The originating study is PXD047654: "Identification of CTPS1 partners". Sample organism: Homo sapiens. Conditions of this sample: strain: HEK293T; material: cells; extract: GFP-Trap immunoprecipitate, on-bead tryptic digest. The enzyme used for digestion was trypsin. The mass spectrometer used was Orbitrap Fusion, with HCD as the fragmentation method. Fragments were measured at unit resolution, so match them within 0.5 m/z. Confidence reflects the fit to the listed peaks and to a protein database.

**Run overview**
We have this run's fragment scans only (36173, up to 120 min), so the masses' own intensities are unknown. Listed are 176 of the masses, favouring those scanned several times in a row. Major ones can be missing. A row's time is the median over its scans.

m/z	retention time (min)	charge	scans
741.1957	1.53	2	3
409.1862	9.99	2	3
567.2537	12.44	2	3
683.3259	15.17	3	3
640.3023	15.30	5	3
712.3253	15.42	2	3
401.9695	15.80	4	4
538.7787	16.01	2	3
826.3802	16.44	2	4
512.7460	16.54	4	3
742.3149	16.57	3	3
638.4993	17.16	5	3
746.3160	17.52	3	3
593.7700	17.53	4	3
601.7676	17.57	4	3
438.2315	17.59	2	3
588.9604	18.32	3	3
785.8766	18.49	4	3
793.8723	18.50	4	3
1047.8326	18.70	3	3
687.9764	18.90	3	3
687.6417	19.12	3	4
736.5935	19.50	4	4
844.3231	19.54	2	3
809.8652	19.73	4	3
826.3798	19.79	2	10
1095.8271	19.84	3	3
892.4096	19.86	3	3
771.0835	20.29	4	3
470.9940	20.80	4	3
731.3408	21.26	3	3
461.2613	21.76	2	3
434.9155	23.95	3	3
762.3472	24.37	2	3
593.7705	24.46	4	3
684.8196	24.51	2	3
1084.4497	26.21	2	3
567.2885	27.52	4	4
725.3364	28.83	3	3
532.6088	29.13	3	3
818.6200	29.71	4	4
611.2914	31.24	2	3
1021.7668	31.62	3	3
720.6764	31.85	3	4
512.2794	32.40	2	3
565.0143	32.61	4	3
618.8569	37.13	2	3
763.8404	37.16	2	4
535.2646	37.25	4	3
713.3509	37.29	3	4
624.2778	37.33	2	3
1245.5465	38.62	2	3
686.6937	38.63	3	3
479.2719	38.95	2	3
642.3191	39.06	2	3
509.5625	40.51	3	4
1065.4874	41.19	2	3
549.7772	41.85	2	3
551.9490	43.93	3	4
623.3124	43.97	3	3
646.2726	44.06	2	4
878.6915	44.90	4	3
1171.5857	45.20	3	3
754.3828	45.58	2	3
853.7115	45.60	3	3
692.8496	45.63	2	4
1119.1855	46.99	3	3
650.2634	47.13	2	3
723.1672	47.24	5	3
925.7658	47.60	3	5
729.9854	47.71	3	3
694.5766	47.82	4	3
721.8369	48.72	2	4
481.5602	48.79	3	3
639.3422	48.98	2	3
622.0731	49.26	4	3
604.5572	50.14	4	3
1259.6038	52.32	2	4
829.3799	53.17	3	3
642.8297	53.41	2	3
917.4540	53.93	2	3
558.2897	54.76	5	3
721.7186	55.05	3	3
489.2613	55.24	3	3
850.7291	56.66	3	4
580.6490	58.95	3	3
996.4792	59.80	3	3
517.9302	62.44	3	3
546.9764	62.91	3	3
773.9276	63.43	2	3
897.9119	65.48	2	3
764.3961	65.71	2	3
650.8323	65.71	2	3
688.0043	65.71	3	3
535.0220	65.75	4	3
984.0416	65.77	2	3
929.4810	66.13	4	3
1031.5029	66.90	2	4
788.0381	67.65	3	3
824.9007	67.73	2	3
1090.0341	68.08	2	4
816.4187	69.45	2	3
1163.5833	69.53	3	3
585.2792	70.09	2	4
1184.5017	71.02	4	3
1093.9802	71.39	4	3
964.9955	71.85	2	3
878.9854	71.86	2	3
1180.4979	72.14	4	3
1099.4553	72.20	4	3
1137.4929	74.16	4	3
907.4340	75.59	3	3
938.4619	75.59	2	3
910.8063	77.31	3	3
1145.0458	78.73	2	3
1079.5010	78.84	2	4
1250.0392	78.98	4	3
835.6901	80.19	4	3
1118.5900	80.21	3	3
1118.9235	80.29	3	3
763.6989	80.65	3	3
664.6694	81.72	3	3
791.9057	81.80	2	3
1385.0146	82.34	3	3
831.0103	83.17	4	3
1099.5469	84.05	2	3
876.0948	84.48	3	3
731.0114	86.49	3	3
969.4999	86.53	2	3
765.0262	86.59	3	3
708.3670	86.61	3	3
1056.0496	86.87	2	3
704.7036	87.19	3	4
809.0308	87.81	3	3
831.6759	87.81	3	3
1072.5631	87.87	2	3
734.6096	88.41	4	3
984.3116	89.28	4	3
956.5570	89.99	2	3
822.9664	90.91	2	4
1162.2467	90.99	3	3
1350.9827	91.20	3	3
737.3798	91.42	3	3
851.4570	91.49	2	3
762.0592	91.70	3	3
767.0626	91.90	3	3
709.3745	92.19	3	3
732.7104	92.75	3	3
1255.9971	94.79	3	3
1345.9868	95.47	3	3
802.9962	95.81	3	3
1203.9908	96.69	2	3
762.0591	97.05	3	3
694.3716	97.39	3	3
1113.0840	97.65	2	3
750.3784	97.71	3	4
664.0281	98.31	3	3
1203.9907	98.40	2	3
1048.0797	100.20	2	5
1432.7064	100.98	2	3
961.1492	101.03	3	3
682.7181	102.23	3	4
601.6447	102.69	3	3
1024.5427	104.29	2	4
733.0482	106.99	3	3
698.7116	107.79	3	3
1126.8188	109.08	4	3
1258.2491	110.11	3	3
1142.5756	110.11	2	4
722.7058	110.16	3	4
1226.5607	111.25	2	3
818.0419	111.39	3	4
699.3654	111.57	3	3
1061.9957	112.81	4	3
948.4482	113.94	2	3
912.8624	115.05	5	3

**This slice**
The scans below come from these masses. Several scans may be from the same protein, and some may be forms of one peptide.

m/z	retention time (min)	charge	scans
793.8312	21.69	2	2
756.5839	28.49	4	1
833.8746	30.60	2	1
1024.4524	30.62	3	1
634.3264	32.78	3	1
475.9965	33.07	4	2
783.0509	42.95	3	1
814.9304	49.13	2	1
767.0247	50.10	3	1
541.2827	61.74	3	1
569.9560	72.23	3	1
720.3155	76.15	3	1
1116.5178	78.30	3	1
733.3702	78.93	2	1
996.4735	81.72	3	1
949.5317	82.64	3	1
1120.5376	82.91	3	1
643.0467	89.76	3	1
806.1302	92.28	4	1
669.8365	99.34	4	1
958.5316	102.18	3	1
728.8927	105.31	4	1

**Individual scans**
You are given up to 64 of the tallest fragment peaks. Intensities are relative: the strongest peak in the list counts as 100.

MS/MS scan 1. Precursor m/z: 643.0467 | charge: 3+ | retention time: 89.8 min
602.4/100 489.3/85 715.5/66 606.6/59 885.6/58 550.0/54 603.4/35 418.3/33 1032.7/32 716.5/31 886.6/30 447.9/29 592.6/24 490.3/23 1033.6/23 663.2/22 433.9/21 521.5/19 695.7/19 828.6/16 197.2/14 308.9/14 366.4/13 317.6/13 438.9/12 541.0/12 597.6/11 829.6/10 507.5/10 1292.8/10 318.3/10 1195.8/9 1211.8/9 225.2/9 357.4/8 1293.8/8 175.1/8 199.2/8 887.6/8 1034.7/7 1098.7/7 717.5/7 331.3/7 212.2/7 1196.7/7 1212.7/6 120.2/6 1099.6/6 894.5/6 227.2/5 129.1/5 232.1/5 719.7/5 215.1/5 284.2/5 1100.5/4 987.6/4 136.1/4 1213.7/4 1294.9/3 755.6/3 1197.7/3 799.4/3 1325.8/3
Peak annotations: no assignments
Peptide call: no peptide assigned

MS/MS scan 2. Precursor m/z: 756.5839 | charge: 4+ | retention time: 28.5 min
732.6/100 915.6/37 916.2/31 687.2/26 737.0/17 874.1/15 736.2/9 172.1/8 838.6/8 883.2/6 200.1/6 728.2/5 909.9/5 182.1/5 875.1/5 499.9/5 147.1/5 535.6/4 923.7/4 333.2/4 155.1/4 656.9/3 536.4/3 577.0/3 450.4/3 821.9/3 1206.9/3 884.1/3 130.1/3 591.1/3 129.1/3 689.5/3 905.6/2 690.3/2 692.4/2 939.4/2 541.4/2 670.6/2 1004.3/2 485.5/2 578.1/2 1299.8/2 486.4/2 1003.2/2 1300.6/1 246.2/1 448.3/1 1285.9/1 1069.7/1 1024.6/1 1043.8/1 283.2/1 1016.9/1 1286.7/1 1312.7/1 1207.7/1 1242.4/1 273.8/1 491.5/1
Peak annotations: no assignments
Peptide call: no peptide assigned

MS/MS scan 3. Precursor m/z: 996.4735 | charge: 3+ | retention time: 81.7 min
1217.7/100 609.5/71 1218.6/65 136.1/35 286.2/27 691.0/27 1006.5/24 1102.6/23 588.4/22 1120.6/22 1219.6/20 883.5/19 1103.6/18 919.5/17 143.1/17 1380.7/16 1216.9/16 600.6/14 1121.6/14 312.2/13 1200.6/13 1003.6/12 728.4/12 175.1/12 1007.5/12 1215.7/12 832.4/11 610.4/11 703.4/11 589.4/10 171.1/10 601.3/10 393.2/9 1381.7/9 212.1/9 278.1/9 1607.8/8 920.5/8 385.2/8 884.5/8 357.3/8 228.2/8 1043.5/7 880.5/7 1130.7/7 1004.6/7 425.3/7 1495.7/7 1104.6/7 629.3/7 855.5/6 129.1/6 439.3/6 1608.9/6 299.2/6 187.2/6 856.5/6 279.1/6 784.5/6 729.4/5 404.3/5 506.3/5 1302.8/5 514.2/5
Peak annotations: 175.1 is y1 +R, 312.2 is y2 +H, 425.3 is y3 +I, 588.4 is y4 +Y, 703.4 is y5 +D, 832.4 is y6 +E, 919.5 is y7 +S, 1006.5 is y8 +S, 1120.6 is y9 +N, 1217.7 is y10 +P, 609.5 is y10(2+), 1380.7 is y11 +Y, 691.0 is y11(2+), 1495.7 is y12 +D, 1130.7 is y18(2+), 171.1 is b2 +GL, 286.2 is b3 +D, 385.2 is b4 +V, 514.2 is b5 +E, 629.3 is b6 +D, 728.4 is b7 +V, 856.5 is b8 +K, 1003.6 is b9 +F, 1102.6 is b10 +V, 1215.7 is b11 +I, 1607.8 is b14 +NYD, 143.1 is a2, 357.3 is a4, 1200.6 is b21(2+) or y10-NH3, 136.1 is imm. Y, 589.4 is y4 iso1, 729.4 is b7 iso1, 920.5 is y7 iso1, 1004.6 is b9 iso1, 1007.5 is y8 iso1, 1103.6 is b10 iso1, 1121.6 is y9 iso1, 1218.6 is y10 iso1, 1381.7 is y11 iso1, 1608.9 is b14 iso1
Peptide call: GLDVEDVKFVINYDYPNSSEDYIHR - 99%
Source protein: Probable ATP-dependent RNA helicase DDX5 (DDX5, P17844)

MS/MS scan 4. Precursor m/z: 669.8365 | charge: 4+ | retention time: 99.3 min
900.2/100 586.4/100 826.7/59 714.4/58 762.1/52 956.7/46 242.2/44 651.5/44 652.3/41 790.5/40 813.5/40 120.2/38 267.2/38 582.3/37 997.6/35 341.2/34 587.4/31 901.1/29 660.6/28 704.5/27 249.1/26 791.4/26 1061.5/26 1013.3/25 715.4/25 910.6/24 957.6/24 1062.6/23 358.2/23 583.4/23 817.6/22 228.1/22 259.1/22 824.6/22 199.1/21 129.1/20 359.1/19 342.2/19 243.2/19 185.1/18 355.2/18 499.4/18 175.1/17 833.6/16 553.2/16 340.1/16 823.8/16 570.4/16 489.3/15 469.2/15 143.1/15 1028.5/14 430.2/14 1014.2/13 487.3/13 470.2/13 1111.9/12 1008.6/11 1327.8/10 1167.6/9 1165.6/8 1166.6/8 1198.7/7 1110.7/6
Peak annotations: 1028.5 is y10, 1165.6 is y11 +H, 704.5 is y13(2+) +EL, 762.1 is y14(2+) +D, 826.7 is y15(2+) +E, 900.2 is y16(2+) +F, 956.7 is y17(2+) +L, 1013.3 is y18(2+) +L, 553.2 is b4, 129.1 is y1-H2O, 228.1 is y2-H2O, 817.6 is y15-H2O(2+), 267.2 is a2, 120.2 is imm. F
Peptide call: FFEEVLLFEDELHDHGVSSLSVK - 90%
Source protein: TIP41-like protein (TIPRL, O75663)

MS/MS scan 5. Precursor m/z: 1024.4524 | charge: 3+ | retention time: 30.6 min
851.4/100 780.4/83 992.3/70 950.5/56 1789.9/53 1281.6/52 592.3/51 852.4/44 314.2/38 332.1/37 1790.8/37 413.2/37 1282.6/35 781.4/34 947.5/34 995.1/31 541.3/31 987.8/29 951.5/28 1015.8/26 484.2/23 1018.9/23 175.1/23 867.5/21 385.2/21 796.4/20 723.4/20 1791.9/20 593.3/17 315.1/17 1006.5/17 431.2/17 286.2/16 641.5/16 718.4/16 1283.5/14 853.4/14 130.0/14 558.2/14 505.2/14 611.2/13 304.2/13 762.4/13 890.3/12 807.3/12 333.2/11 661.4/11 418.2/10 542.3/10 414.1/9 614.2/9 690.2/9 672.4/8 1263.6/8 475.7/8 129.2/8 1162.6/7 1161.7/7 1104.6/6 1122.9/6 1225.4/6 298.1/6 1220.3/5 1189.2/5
Peak annotations: no assignments
Peptide call: no reliable match

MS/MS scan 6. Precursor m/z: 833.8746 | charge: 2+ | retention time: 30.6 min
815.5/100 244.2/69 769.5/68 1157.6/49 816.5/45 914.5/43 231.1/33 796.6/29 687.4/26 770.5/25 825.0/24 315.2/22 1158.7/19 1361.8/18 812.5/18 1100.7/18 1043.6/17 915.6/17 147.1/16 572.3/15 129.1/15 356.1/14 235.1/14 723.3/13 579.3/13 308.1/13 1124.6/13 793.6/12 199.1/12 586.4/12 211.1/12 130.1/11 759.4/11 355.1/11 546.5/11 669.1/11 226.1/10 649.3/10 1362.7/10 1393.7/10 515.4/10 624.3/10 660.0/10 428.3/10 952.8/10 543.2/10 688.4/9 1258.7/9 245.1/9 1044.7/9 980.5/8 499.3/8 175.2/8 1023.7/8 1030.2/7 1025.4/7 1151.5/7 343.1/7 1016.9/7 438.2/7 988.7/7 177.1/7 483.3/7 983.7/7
Peak annotations: 147.1 is y1 +K, 244.2 is y2 +P, 315.2 is y3 +A, 428.3 is y4 +L, 499.3 is y5 +A, 586.4 is y6 +S, 687.4 is y7 +T, 815.5 is y9 +GA, 914.5 is y10 +V, 1043.6 is y11 +E, 1100.7 is y12 +G, 1157.6 is y13 +G, 579.3 is y13(2+), 1258.7 is y14 +T, 624.3 is b4, 129.1 is y1-H2O, 226.1 is y2-H2O, 825.0 is prec-H2O(2+), 688.4 is y7 iso1, 816.5 is y9 iso1, 915.6 is y10 iso1, 1044.7 is y11 iso1, 1158.7 is y13 iso1
Peptide call: C[Glutathione]TGGEVGATSALAPK - 90%
Source protein: Large ribosomal subunit protein uL11 (RPL12, P30050)

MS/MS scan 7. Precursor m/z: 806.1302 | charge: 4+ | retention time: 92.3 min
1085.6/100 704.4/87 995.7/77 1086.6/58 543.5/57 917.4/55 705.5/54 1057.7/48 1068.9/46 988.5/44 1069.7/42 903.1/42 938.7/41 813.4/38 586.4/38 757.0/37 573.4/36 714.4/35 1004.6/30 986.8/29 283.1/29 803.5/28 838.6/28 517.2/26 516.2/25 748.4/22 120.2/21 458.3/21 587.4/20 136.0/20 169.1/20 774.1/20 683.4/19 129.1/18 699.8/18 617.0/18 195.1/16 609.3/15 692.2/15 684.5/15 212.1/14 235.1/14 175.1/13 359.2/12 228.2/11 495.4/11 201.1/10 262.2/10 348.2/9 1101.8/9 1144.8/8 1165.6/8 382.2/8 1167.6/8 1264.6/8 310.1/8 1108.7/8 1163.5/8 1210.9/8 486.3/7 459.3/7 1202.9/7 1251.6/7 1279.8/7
Peak annotations: 175.1 is y1 +R, 359.2 is y3 +IA, 458.3 is y4 +V, 573.4 is y5 +D, 704.4 is y6 +M, 803.5 is y7 +V, 917.4 is y8 +N, 988.5 is y9 +A, 1085.6 is y10 +P, 543.5 is y10(2+), 617.0 is y11(2+) +F, 774.1 is y14(2+) +EAN, 195.1 is b2 +GH, 1251.6 is b9, 683.4 is b10(2+) +N, 757.0 is b11(2+) +F, 838.6 is b12(2+) +Y, 903.1 is b13(2+) +E, 938.7 is b14(2+) +A, 995.7 is b15(2+) +N, 1068.9 is b16(2+) +F, 228.2 is y2-H2O, 1108.7 is b17-H2O(2+), 120.2 is imm. F, 136.0 is imm. Y, 1086.6 is y10 iso1
Peptide call: GHNC[Glutathione]PKPVLNFYEANFPANVMDVIAR - 80%
Source protein: Probable ATP-dependent RNA helicase DDX5 (DDX5, P17844), if the peptide is right

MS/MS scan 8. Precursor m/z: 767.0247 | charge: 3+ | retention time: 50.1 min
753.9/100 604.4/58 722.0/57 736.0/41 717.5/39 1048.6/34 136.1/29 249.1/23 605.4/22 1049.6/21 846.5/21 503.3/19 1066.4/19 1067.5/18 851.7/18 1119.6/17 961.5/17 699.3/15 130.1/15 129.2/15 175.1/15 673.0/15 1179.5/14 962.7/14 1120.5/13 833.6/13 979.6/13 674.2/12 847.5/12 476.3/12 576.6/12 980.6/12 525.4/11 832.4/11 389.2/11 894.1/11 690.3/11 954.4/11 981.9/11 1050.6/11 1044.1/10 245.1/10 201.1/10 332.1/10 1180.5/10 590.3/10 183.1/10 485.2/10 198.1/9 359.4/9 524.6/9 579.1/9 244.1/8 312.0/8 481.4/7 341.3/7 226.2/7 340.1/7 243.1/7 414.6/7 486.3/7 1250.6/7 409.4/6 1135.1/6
Peak annotations: no assignments
Peptide call: no confident match

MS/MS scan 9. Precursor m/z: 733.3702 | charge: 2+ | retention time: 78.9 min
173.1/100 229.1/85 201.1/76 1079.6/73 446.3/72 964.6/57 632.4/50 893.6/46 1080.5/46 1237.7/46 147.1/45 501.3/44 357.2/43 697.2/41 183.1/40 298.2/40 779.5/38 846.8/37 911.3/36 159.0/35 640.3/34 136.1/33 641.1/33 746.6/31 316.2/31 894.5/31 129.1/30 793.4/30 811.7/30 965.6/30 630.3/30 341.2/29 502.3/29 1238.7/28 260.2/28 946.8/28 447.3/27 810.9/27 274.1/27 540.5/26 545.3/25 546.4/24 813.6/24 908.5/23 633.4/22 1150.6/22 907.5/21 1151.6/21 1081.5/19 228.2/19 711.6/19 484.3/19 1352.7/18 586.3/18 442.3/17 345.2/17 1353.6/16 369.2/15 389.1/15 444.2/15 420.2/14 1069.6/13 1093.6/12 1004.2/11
Peak annotations: 147.1 is y1 +K, 260.2 is y2 +I, 446.3 is y3 +W, 545.3 is y4 +V, 632.4 is y5 +S, 779.5 is y6 +F, 893.6 is y7 +N, 964.6 is y8 +A, 1079.6 is y9 +D, 540.5 is y9(2+), 1150.6 is y10 +A, 1237.7 is y11 +S, 1352.7 is y12 +D, 229.1 is b2 +LD, 316.2 is b3 +S, 502.3 is b5 +AD, 129.1 is y1-H2O, 298.2 is b3-H2O, 369.2 is b4-H2O, 484.3 is b5-H2O, 201.1 is a2, 159.0 is imm. W, 447.3 is y3 iso1, 633.4 is y5 iso1, 894.5 is y7 iso1, 965.6 is y8 iso1, 1080.5 is y9 iso1, 1238.7 is y11 iso1, 1353.6 is y12 iso1
Peptide call: LDSADANFSVWIK - 99%
Source protein: a variant or close relative of Protein SGT1 homolog (SUGT1, Q9Y2Z0)

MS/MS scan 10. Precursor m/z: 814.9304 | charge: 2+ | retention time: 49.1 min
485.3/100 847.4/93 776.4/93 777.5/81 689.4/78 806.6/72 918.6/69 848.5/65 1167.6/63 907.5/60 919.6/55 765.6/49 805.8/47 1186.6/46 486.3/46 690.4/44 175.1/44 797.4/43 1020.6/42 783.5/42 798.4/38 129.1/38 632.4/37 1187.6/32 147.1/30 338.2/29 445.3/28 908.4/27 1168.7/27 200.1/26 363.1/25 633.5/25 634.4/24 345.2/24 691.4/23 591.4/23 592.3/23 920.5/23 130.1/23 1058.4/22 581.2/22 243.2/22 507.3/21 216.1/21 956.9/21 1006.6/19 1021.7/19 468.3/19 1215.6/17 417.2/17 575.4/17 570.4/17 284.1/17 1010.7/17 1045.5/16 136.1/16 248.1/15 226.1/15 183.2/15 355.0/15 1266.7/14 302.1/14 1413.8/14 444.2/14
Peak annotations: 147.1 is y1 +K, 248.1 is y2 +T, 907.5 is y8, 1020.6 is y9 +I, 1167.6 is y10 +F, 1266.7 is y11 +V, 1413.8 is y12 +F, 216.1 is b2 +QS, 363.1 is b3 +F, 129.1 is y1-H2O, 345.2 is b3-H2O, 444.2 is b4-H2O, 445.3 is b4-NH3, 591.4 is b5-H2O, 581.2 is a5, 805.8 is prec-H2O(2+), 908.4 is y8 iso1, 1021.7 is y9 iso1, 1168.7 is y10 iso1
Peptide call: QSFVFIVTKDSETK - 98%
Source protein: Phosphopantothenate--cysteine ligase (PPCS, Q9HAB8)

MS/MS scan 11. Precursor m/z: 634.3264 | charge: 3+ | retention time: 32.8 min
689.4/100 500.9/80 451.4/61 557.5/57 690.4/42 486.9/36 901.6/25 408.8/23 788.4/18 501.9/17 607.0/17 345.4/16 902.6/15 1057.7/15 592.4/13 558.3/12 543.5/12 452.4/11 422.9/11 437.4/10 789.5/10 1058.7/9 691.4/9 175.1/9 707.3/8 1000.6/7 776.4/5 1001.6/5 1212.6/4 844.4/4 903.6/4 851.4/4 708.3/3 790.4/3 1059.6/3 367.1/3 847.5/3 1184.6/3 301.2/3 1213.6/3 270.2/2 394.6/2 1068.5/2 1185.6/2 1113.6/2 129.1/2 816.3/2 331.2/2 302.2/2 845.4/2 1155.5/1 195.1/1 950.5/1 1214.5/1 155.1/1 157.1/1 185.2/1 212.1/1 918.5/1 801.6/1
Peak annotations: 175.1 is y1 +R, 788.4 is y7, 901.6 is y8 +L, 451.4 is y8(2+), 1057.7 is y9 +R, 844.4 is b11, 422.9 is b11(2+), 1000.6 is b12 +R, 500.9 is b12(2+), 1113.6 is b13 +L, 557.5 is b13(2+), 1184.6 is y11-NH3, 592.4 is y11-H2O(2+), 789.5 is y7 iso1, 845.4 is b11 iso1, 902.6 is y8 iso1, 1001.6 is b12 iso1, 1058.7 is y9 iso1, 1185.6 is y11-NH3 iso1
Peptide call: MPGGGASAASGRLLTAAEQR - 50%
Source protein: CCR4-NOT transcription complex subunit 11 (CNOT11, Q9UKZ1), if the peptide is right

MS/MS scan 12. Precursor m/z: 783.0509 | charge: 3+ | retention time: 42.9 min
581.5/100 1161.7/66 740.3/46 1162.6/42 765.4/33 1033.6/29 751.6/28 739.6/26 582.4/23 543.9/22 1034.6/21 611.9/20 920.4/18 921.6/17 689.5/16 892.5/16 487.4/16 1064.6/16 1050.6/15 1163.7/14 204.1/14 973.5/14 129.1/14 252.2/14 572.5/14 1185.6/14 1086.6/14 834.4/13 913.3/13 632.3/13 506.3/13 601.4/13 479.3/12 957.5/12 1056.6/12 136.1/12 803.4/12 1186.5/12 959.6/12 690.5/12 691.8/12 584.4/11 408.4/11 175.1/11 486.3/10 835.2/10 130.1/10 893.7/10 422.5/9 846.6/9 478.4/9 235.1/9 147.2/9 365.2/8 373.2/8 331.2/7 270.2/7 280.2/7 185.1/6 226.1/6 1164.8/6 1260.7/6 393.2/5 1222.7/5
Peak annotations: 175.1 is y1 +R, 373.2 is y7(2+), 957.5 is y9 +GR, 479.3 is y9(2+), 691.8 is y13(2+), 739.6 is y20(3+), 632.3 is b5, 834.4 is a7, 252.2 is y4(2+) or b4(2+)
Peptide call: EFPEETETPATRGRALGQPCR selected as M+2 - 45%
Source protein: Voltage-dependent L-type calcium channel subunit alpha-1S (CACNA1S, Q13698), if the peptide is right

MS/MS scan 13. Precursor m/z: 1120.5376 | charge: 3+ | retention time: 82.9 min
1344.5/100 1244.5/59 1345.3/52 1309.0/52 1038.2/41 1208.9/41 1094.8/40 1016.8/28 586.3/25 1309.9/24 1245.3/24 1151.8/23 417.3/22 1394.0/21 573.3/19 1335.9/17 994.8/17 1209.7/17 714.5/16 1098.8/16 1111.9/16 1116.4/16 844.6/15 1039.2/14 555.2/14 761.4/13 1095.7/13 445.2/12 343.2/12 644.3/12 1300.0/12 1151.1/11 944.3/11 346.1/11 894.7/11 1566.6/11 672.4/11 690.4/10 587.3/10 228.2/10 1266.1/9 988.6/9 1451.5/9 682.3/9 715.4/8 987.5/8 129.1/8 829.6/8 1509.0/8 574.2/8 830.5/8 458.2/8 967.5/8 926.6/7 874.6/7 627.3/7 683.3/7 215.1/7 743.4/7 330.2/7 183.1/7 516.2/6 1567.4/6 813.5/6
Peak annotations: 417.3 is y4, 690.4 is y7 +TGD, 761.4 is y8 +A, 874.6 is y9 +L, 987.5 is y10 +L, 1116.4 is y11 +E, 944.3 is y18(2+), 994.8 is y19(2+) +T, 1038.2 is y20(2+) +S, 1094.8 is y21(2+) +I, 1151.8 is y22(2+) +I, 1208.9 is y23(2+) +D, 1244.5 is y24(2+) +A, 1309.0 is y25(2+) +E, 1344.5 is y26(2+) +A, 1394.0 is y27(2+) +V, 1566.6 is y30(2+) +DDD, 129.1 is b2 +GA, 228.2 is b3 +V, 343.2 is b4 +D, 458.2 is b5 +D, 573.3 is b6 +D, 586.3 is b12(2+), 215.1 is y2-NH3, 555.2 is b6-H2O, 644.3 is a7, 672.4 is b7 or y7-H2O, 1300.0 is b25(2+) or y25-H2O(2+), 1335.9 is b26(2+) or y26-H2O(2+), 574.2 is b6 iso1
Peptide call: GAVDDDVAEADIISTVEFN[Deamidated]HSGELLATGDKGGR - 85%
Source protein: Serine/threonine-protein phosphatase 2A 55 kDa regulatory subunit B alpha isoform (PPP2R2A, P63151)

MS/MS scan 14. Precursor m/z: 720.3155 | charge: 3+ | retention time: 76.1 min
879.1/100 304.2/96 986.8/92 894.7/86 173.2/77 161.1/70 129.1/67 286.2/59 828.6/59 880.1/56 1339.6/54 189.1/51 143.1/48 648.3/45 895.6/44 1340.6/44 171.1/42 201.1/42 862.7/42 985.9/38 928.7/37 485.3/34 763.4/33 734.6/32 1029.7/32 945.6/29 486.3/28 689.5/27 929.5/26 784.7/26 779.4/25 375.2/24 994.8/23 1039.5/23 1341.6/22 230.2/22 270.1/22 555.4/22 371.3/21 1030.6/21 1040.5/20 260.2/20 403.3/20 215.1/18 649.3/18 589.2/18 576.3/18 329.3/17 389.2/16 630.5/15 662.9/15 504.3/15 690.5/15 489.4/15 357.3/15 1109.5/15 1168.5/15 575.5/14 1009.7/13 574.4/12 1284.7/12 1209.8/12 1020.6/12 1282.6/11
Peak annotations: 403.3 is y3 +LDR, 648.3 is y6 +GMG, 779.4 is y7 +M, 784.7 is b18(2+), 879.1 is b20(2+) +MG, 230.2 is a3 or b6(2+), 574.4 is b13-H2O(2+) or y5-NH3, 649.3 is y6 iso1
Peptide call: SGISGGMGSMNSVTGGMGMGLDR - 65%
Source protein: Myelin expression factor 2 (MYEF2, Q9P2K5), if the peptide is right

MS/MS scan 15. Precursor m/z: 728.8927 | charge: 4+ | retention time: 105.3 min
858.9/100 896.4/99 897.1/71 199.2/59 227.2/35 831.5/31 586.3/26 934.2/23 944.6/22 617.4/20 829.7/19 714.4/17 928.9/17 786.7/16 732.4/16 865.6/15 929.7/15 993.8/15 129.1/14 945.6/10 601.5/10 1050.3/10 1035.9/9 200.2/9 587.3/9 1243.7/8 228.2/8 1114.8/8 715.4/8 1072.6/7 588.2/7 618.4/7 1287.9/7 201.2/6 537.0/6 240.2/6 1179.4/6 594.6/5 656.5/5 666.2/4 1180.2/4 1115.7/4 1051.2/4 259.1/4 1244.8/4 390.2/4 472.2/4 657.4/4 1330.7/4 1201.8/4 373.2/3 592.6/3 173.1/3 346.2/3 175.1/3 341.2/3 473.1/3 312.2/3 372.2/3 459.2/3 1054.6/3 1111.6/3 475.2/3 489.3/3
Peak annotations: 175.1 is y1 +R, 390.2 is y3 +QS, 617.4 is y5 +NL, 732.4 is y6 +D, 831.5 is y7 +V, 944.6 is y8 +I, 1072.6 is y9 +K, 537.0 is y9(2+), 1201.8 is y10 +E, 601.5 is y10(2+), 1330.7 is y11 +E, 928.9 is y16(2+), 993.8 is y17(2+) +E, 1050.3 is y18(2+) +I, 1114.8 is y19(2+) +E, 1179.4 is y20(2+) +E, 1243.7 is y21(2+) +E, 829.7 is y21(3+), 858.9 is y22(3+) +S, 896.4 is y23(3+) +L, 934.2 is y24(3+) +L, 227.2 is b2 +LL, 372.2 is y3-H2O, 373.2 is y3-NH3, 1054.6 is y9-H2O, 199.2 is a2, 312.2 is a3, 786.7 is y20(3+) or y13(2+), 618.4 is y5 iso1, 945.6 is y8 iso1
Peptide call: LLLSEEEIEKGVEIEEKIVDNLQSR - 99%
Source protein: Phosphopantothenate--cysteine ligase (PPCS, Q9HAB8)

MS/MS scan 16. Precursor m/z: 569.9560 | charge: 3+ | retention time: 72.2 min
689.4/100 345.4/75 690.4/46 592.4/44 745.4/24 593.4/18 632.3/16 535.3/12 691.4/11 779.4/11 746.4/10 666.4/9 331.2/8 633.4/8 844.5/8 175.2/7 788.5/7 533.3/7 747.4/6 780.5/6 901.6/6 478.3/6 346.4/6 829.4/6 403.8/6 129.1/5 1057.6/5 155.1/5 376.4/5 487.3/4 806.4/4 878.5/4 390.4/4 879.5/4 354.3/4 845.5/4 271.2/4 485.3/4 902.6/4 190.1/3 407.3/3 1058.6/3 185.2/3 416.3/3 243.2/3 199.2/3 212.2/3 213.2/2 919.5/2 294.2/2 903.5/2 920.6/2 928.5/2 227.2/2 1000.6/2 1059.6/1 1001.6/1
Peak annotations: no assignments
Peptide call: not identified

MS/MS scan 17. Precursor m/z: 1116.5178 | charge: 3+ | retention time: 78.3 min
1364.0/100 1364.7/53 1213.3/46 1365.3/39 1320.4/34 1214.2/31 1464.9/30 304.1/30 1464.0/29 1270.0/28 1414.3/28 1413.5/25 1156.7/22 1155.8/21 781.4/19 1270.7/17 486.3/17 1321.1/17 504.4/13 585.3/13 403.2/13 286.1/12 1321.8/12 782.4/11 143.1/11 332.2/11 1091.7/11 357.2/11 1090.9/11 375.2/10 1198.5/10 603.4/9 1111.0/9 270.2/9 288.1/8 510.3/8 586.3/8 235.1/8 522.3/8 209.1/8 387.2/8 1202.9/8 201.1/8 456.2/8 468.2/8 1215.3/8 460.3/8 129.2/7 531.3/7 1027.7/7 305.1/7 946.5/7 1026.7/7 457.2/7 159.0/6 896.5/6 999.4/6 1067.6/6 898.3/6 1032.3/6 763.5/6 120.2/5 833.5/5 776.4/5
Peak annotations: no assignments
Peptide call: unknown

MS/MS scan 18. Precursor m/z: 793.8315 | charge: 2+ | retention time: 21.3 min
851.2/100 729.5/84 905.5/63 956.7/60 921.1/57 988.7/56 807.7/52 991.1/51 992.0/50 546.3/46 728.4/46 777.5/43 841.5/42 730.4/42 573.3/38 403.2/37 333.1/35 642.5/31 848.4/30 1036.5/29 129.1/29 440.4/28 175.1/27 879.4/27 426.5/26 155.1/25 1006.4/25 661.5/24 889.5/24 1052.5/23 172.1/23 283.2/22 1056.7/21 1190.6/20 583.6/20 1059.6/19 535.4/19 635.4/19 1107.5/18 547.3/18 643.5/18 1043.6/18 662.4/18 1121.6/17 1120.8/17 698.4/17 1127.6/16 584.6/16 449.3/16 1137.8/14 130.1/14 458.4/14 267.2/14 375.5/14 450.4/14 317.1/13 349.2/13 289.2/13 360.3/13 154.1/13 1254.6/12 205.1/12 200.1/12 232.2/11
Peak annotations: 175.1 is y1 +R, 289.2 is y2 +N, 403.2 is y3 +N, 573.3 is y5 +GI, 1052.5 is y10, 1254.6 is y12 +MA, 205.1 is b2 +M[Oxidation]G, 333.1 is b3 +Q, 851.2 is b9
Peptide call: M[Oxidation]GQMAMGGAM[Dioxidation]GINNR - 40%; M[Oxidation]GQMAM[Dioxidation]GGAMGINNR - 35%; MGQM[Oxidation]AMGGAM[Dioxidation]GINNR - 10%
Too few site-determining ions to place the modification firmly.
Source protein: Non-POU domain-containing octamer-binding protein (NONO, Q15233)

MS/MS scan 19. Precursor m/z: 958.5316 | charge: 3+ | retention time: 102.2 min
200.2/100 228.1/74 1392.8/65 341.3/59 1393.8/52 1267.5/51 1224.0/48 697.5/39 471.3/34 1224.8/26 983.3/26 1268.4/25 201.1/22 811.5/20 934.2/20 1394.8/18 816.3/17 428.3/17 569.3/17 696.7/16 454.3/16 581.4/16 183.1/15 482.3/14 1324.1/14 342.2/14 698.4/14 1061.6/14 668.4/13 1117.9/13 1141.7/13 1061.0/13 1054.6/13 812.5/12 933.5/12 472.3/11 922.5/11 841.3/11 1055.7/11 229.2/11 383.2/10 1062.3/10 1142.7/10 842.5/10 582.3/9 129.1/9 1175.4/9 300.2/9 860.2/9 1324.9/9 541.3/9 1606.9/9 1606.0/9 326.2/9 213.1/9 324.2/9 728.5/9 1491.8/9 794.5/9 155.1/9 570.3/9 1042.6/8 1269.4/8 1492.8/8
Peak annotations: 471.3 is y4, 697.5 is y6 +PE, 811.5 is y7 +N, 1392.8 is y12, 1491.8 is y13 +V, 1606.0 is y14 +N, 860.2 is y15(2+) +L, 933.5 is y16(2+) +F, 983.3 is y17(2+) +V, 1117.9 is y20(2+) +LGV, 1175.4 is y21(2+) +D, 1224.0 is y22(2+) +P, 816.3 is y22(3+), 1267.5 is y23(2+) +S, 1324.1 is y24(2+) +I, 228.1 is b2 +NL, 341.3 is b3 +I, 428.3 is b4 +S, 129.1 is y1-H2O, 454.3 is y4-NH3, 922.5 is y8-NH3, 324.2 is b3-NH3, 200.2 is a2, 794.5 is y14-H2O(2+) or y7-NH3, 472.3 is y4 iso1, 698.4 is y6 iso1, 812.5 is y7 iso1, 1393.8 is y12 iso1, 1492.8 is y13 iso1, 1606.9 is y14 iso1
Peptide call: NLISPDLGVVFLNVPENLKNPEPNIK - 99%
Source protein: Microtubule-associated protein 1B (MAP1B, P46821)

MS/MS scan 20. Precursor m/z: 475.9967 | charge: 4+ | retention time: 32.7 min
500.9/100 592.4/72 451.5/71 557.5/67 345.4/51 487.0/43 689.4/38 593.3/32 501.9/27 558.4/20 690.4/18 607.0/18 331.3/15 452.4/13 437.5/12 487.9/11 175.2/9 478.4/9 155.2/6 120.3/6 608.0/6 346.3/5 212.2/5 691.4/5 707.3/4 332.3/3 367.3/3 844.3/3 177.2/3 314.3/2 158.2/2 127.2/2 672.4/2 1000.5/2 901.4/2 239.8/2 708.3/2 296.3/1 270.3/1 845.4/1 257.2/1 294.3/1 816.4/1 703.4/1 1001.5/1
Peak annotations: 175.2 is y1 +R, 451.5 is y8(2+), 844.3 is b11, 1000.5 is b12 +R, 500.9 is b12(2+), 557.5 is b13(2+) +L, 158.2 is y1-NH3, 592.4 is y11-H2O(2+), 845.4 is b11 iso1, 1001.5 is b12 iso1
Peptide call: MPGGGASAASGRLLTAAEQR - 40%
Source protein: CCR4-NOT transcription complex subunit 11 (CNOT11, Q9UKZ1), if the peptide is right

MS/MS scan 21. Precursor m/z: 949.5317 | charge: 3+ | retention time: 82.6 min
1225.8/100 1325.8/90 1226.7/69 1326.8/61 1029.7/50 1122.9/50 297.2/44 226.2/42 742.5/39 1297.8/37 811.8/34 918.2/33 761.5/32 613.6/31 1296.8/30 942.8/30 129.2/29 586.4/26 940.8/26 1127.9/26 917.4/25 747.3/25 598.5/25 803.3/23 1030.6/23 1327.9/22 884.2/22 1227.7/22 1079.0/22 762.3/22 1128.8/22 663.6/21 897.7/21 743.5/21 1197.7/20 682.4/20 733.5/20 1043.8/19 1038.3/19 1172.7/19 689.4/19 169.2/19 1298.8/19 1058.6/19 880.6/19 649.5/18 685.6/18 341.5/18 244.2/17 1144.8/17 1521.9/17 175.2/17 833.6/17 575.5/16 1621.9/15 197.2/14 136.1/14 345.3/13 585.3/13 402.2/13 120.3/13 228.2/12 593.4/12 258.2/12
Peak annotations: 244.2 is y2 +PK, 345.3 is y3 +T, 402.2 is y4 +G, 598.5 is y6 +PV, 685.6 is y7 +S, 742.5 is y8 +G, 1029.7 is y11 +SSI, 1225.8 is y13 +PV, 613.6 is y13(2+), 1296.8 is y14 +A, 1521.9 is y16 +PQ, 761.5 is y16(2+), 1127.9 is y22(2+), 593.4 is b6, 297.2 is b6(2+), 1197.7 is b11, 1325.8 is b12 +Q, 663.6 is b12(2+), 1621.9 is b15 +PQA, 811.8 is b15(2+), 129.2 is y1-H2O, 226.2 is y2-H2O, 258.2 is b3-H2O, 120.3 is imm. F, 743.5 is y8 iso1, 1030.6 is y11 iso1, 1226.7 is y13 iso1, 1326.8 is b12 iso1
Peptide call: TSSGLFPR[Dimethyl]IPLQPQAPVSSIGSPVGTPK - 80%
Source protein: Homologous recombination OB-fold protein (HROB, Q8N3J3), if the peptide is right

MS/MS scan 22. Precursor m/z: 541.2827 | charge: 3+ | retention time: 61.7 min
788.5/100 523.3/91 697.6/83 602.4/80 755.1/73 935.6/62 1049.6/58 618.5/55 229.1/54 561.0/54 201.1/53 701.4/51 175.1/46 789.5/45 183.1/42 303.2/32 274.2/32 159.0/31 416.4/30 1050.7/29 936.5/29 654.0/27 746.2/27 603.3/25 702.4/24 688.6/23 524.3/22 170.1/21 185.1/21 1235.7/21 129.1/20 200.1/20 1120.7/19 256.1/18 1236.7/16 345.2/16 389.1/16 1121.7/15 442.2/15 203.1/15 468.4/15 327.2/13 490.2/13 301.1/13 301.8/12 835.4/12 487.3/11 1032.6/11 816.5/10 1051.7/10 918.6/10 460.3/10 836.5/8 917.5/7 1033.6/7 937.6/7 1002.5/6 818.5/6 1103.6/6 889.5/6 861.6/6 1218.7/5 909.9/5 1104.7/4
Relative to scan 9, the neutral mass is about 156.10 Da heavier. The peaks in common include scan 9's b2. Moved by the same mass: scan 9's y1 to 303.2 (y2 here), y2 to 416.4 (y3 here), y3 to 602.4 (y4 here), y4 to 701.4 (y5 here), y5 to 788.5 (y6 here).
Peak annotations: 175.1 is y1 +R, 303.2 is y2 +K, 416.4 is y3 +I, 602.4 is y4 +W, 301.8 is y4(2+), 701.4 is y5 +V, 788.5 is y6 +S, 935.6 is y7 +F, 468.4 is y7(2+), 1049.6 is y8 +N, 1120.7 is y9 +A, 561.0 is y9(2+), 1235.7 is y10 +D, 618.5 is y10(2+), 654.0 is y11(2+) +A, 697.6 is y12(2+) +S, 755.1 is y13(2+) +D, 229.1 is b2 +LD, 917.5 is y7-H2O, 1032.6 is y8-NH3, 1103.6 is y9-NH3, 1218.7 is y10-NH3, 688.6 is y12-H2O(2+), 1002.5 is b10-H2O, 201.1 is a2, 159.0 is imm. W, 603.3 is y4 iso1, 702.4 is y5 iso1, 789.5 is y6 iso1, 936.5 is y7 iso1, 1033.6 is y8-NH3 iso1, 1050.7 is y8 iso1, 1104.7 is y9-NH3 iso1, 1121.7 is y9 iso1, 1236.7 is y10 iso1
Peptide call: LDSADANFSVWIKR - 99%
Source protein: a variant or close relative of Protein SGT1 homolog (SUGT1, Q9Y2Z0)

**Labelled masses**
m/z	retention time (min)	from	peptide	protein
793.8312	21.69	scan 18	M[Oxidation]GQMAMGGAM[Dioxidation]GINNR (site uncertain)	NONO
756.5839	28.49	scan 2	unknown	-
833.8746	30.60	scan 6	C[Glutathione]TGGEVGATSALAPK	RPL12
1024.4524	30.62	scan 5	unknown	-
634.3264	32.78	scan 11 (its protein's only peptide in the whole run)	MPGGGASAASGRLLTAAEQR (uncertain)	CNOT11, if the peptide is right (rests on one peptide)
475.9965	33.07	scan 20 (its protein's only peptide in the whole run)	MPGGGASAASGRLLTAAEQR (only a guess)	CNOT11, if the peptide is right (rests on one peptide)
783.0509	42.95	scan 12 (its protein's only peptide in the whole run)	EFPEETETPATRGRALGQPCR selected as M+2 (only a guess)	CACNA1S, if the peptide is right (rests on one peptide)
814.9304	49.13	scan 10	QSFVFIVTKDSETK	PPCS
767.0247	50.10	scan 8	unknown	-
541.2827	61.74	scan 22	LDSADANFSVWIKR	a variant or close relative of SUGT1
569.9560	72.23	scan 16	unknown	-
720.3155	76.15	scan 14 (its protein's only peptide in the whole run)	SGISGGMGSMNSVTGGMGMGLDR (uncertain)	MYEF2, if the peptide is right (rests on one peptide)
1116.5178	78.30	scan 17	unknown	-
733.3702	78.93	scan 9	LDSADANFSVWIK	a variant or close relative of SUGT1
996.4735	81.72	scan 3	GLDVEDVKFVINYDYPNSSEDYIHR	DDX5
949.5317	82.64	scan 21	TSSGLFPR[Dimethyl]IPLQPQAPVSSIGSPVGTPK (uncertain)	HROB, if the peptide is right
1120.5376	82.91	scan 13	GAVDDDVAEADIISTVEFN[Deamidated]HSGELLATGDKGGR	PPP2R2A
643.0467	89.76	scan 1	unknown	-
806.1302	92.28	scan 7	GHNC[Glutathione]PKPVLNFYEANFPANVMDVIAR (uncertain)	DDX5, if the peptide is right
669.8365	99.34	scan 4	FFEEVLLFEDELHDHGVSSLSVK	TIPRL
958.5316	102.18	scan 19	NLISPDLGVVFLNVPENLKNPEPNIK	MAP1B
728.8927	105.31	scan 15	LLLSEEEIEKGVEIEEKIVDNLQSR	PPCS

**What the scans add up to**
- Scans 9 and 22: 2 peptides of Protein SGT1 homolog (SUGT1, Q9Y2Z0) or of its close relatives.
- Scans 10 and 15: 2 peptides of Phosphopantothenate--cysteine ligase (PPCS, Q9HAB8). These scans cover residues 264-302 of its 311 residues.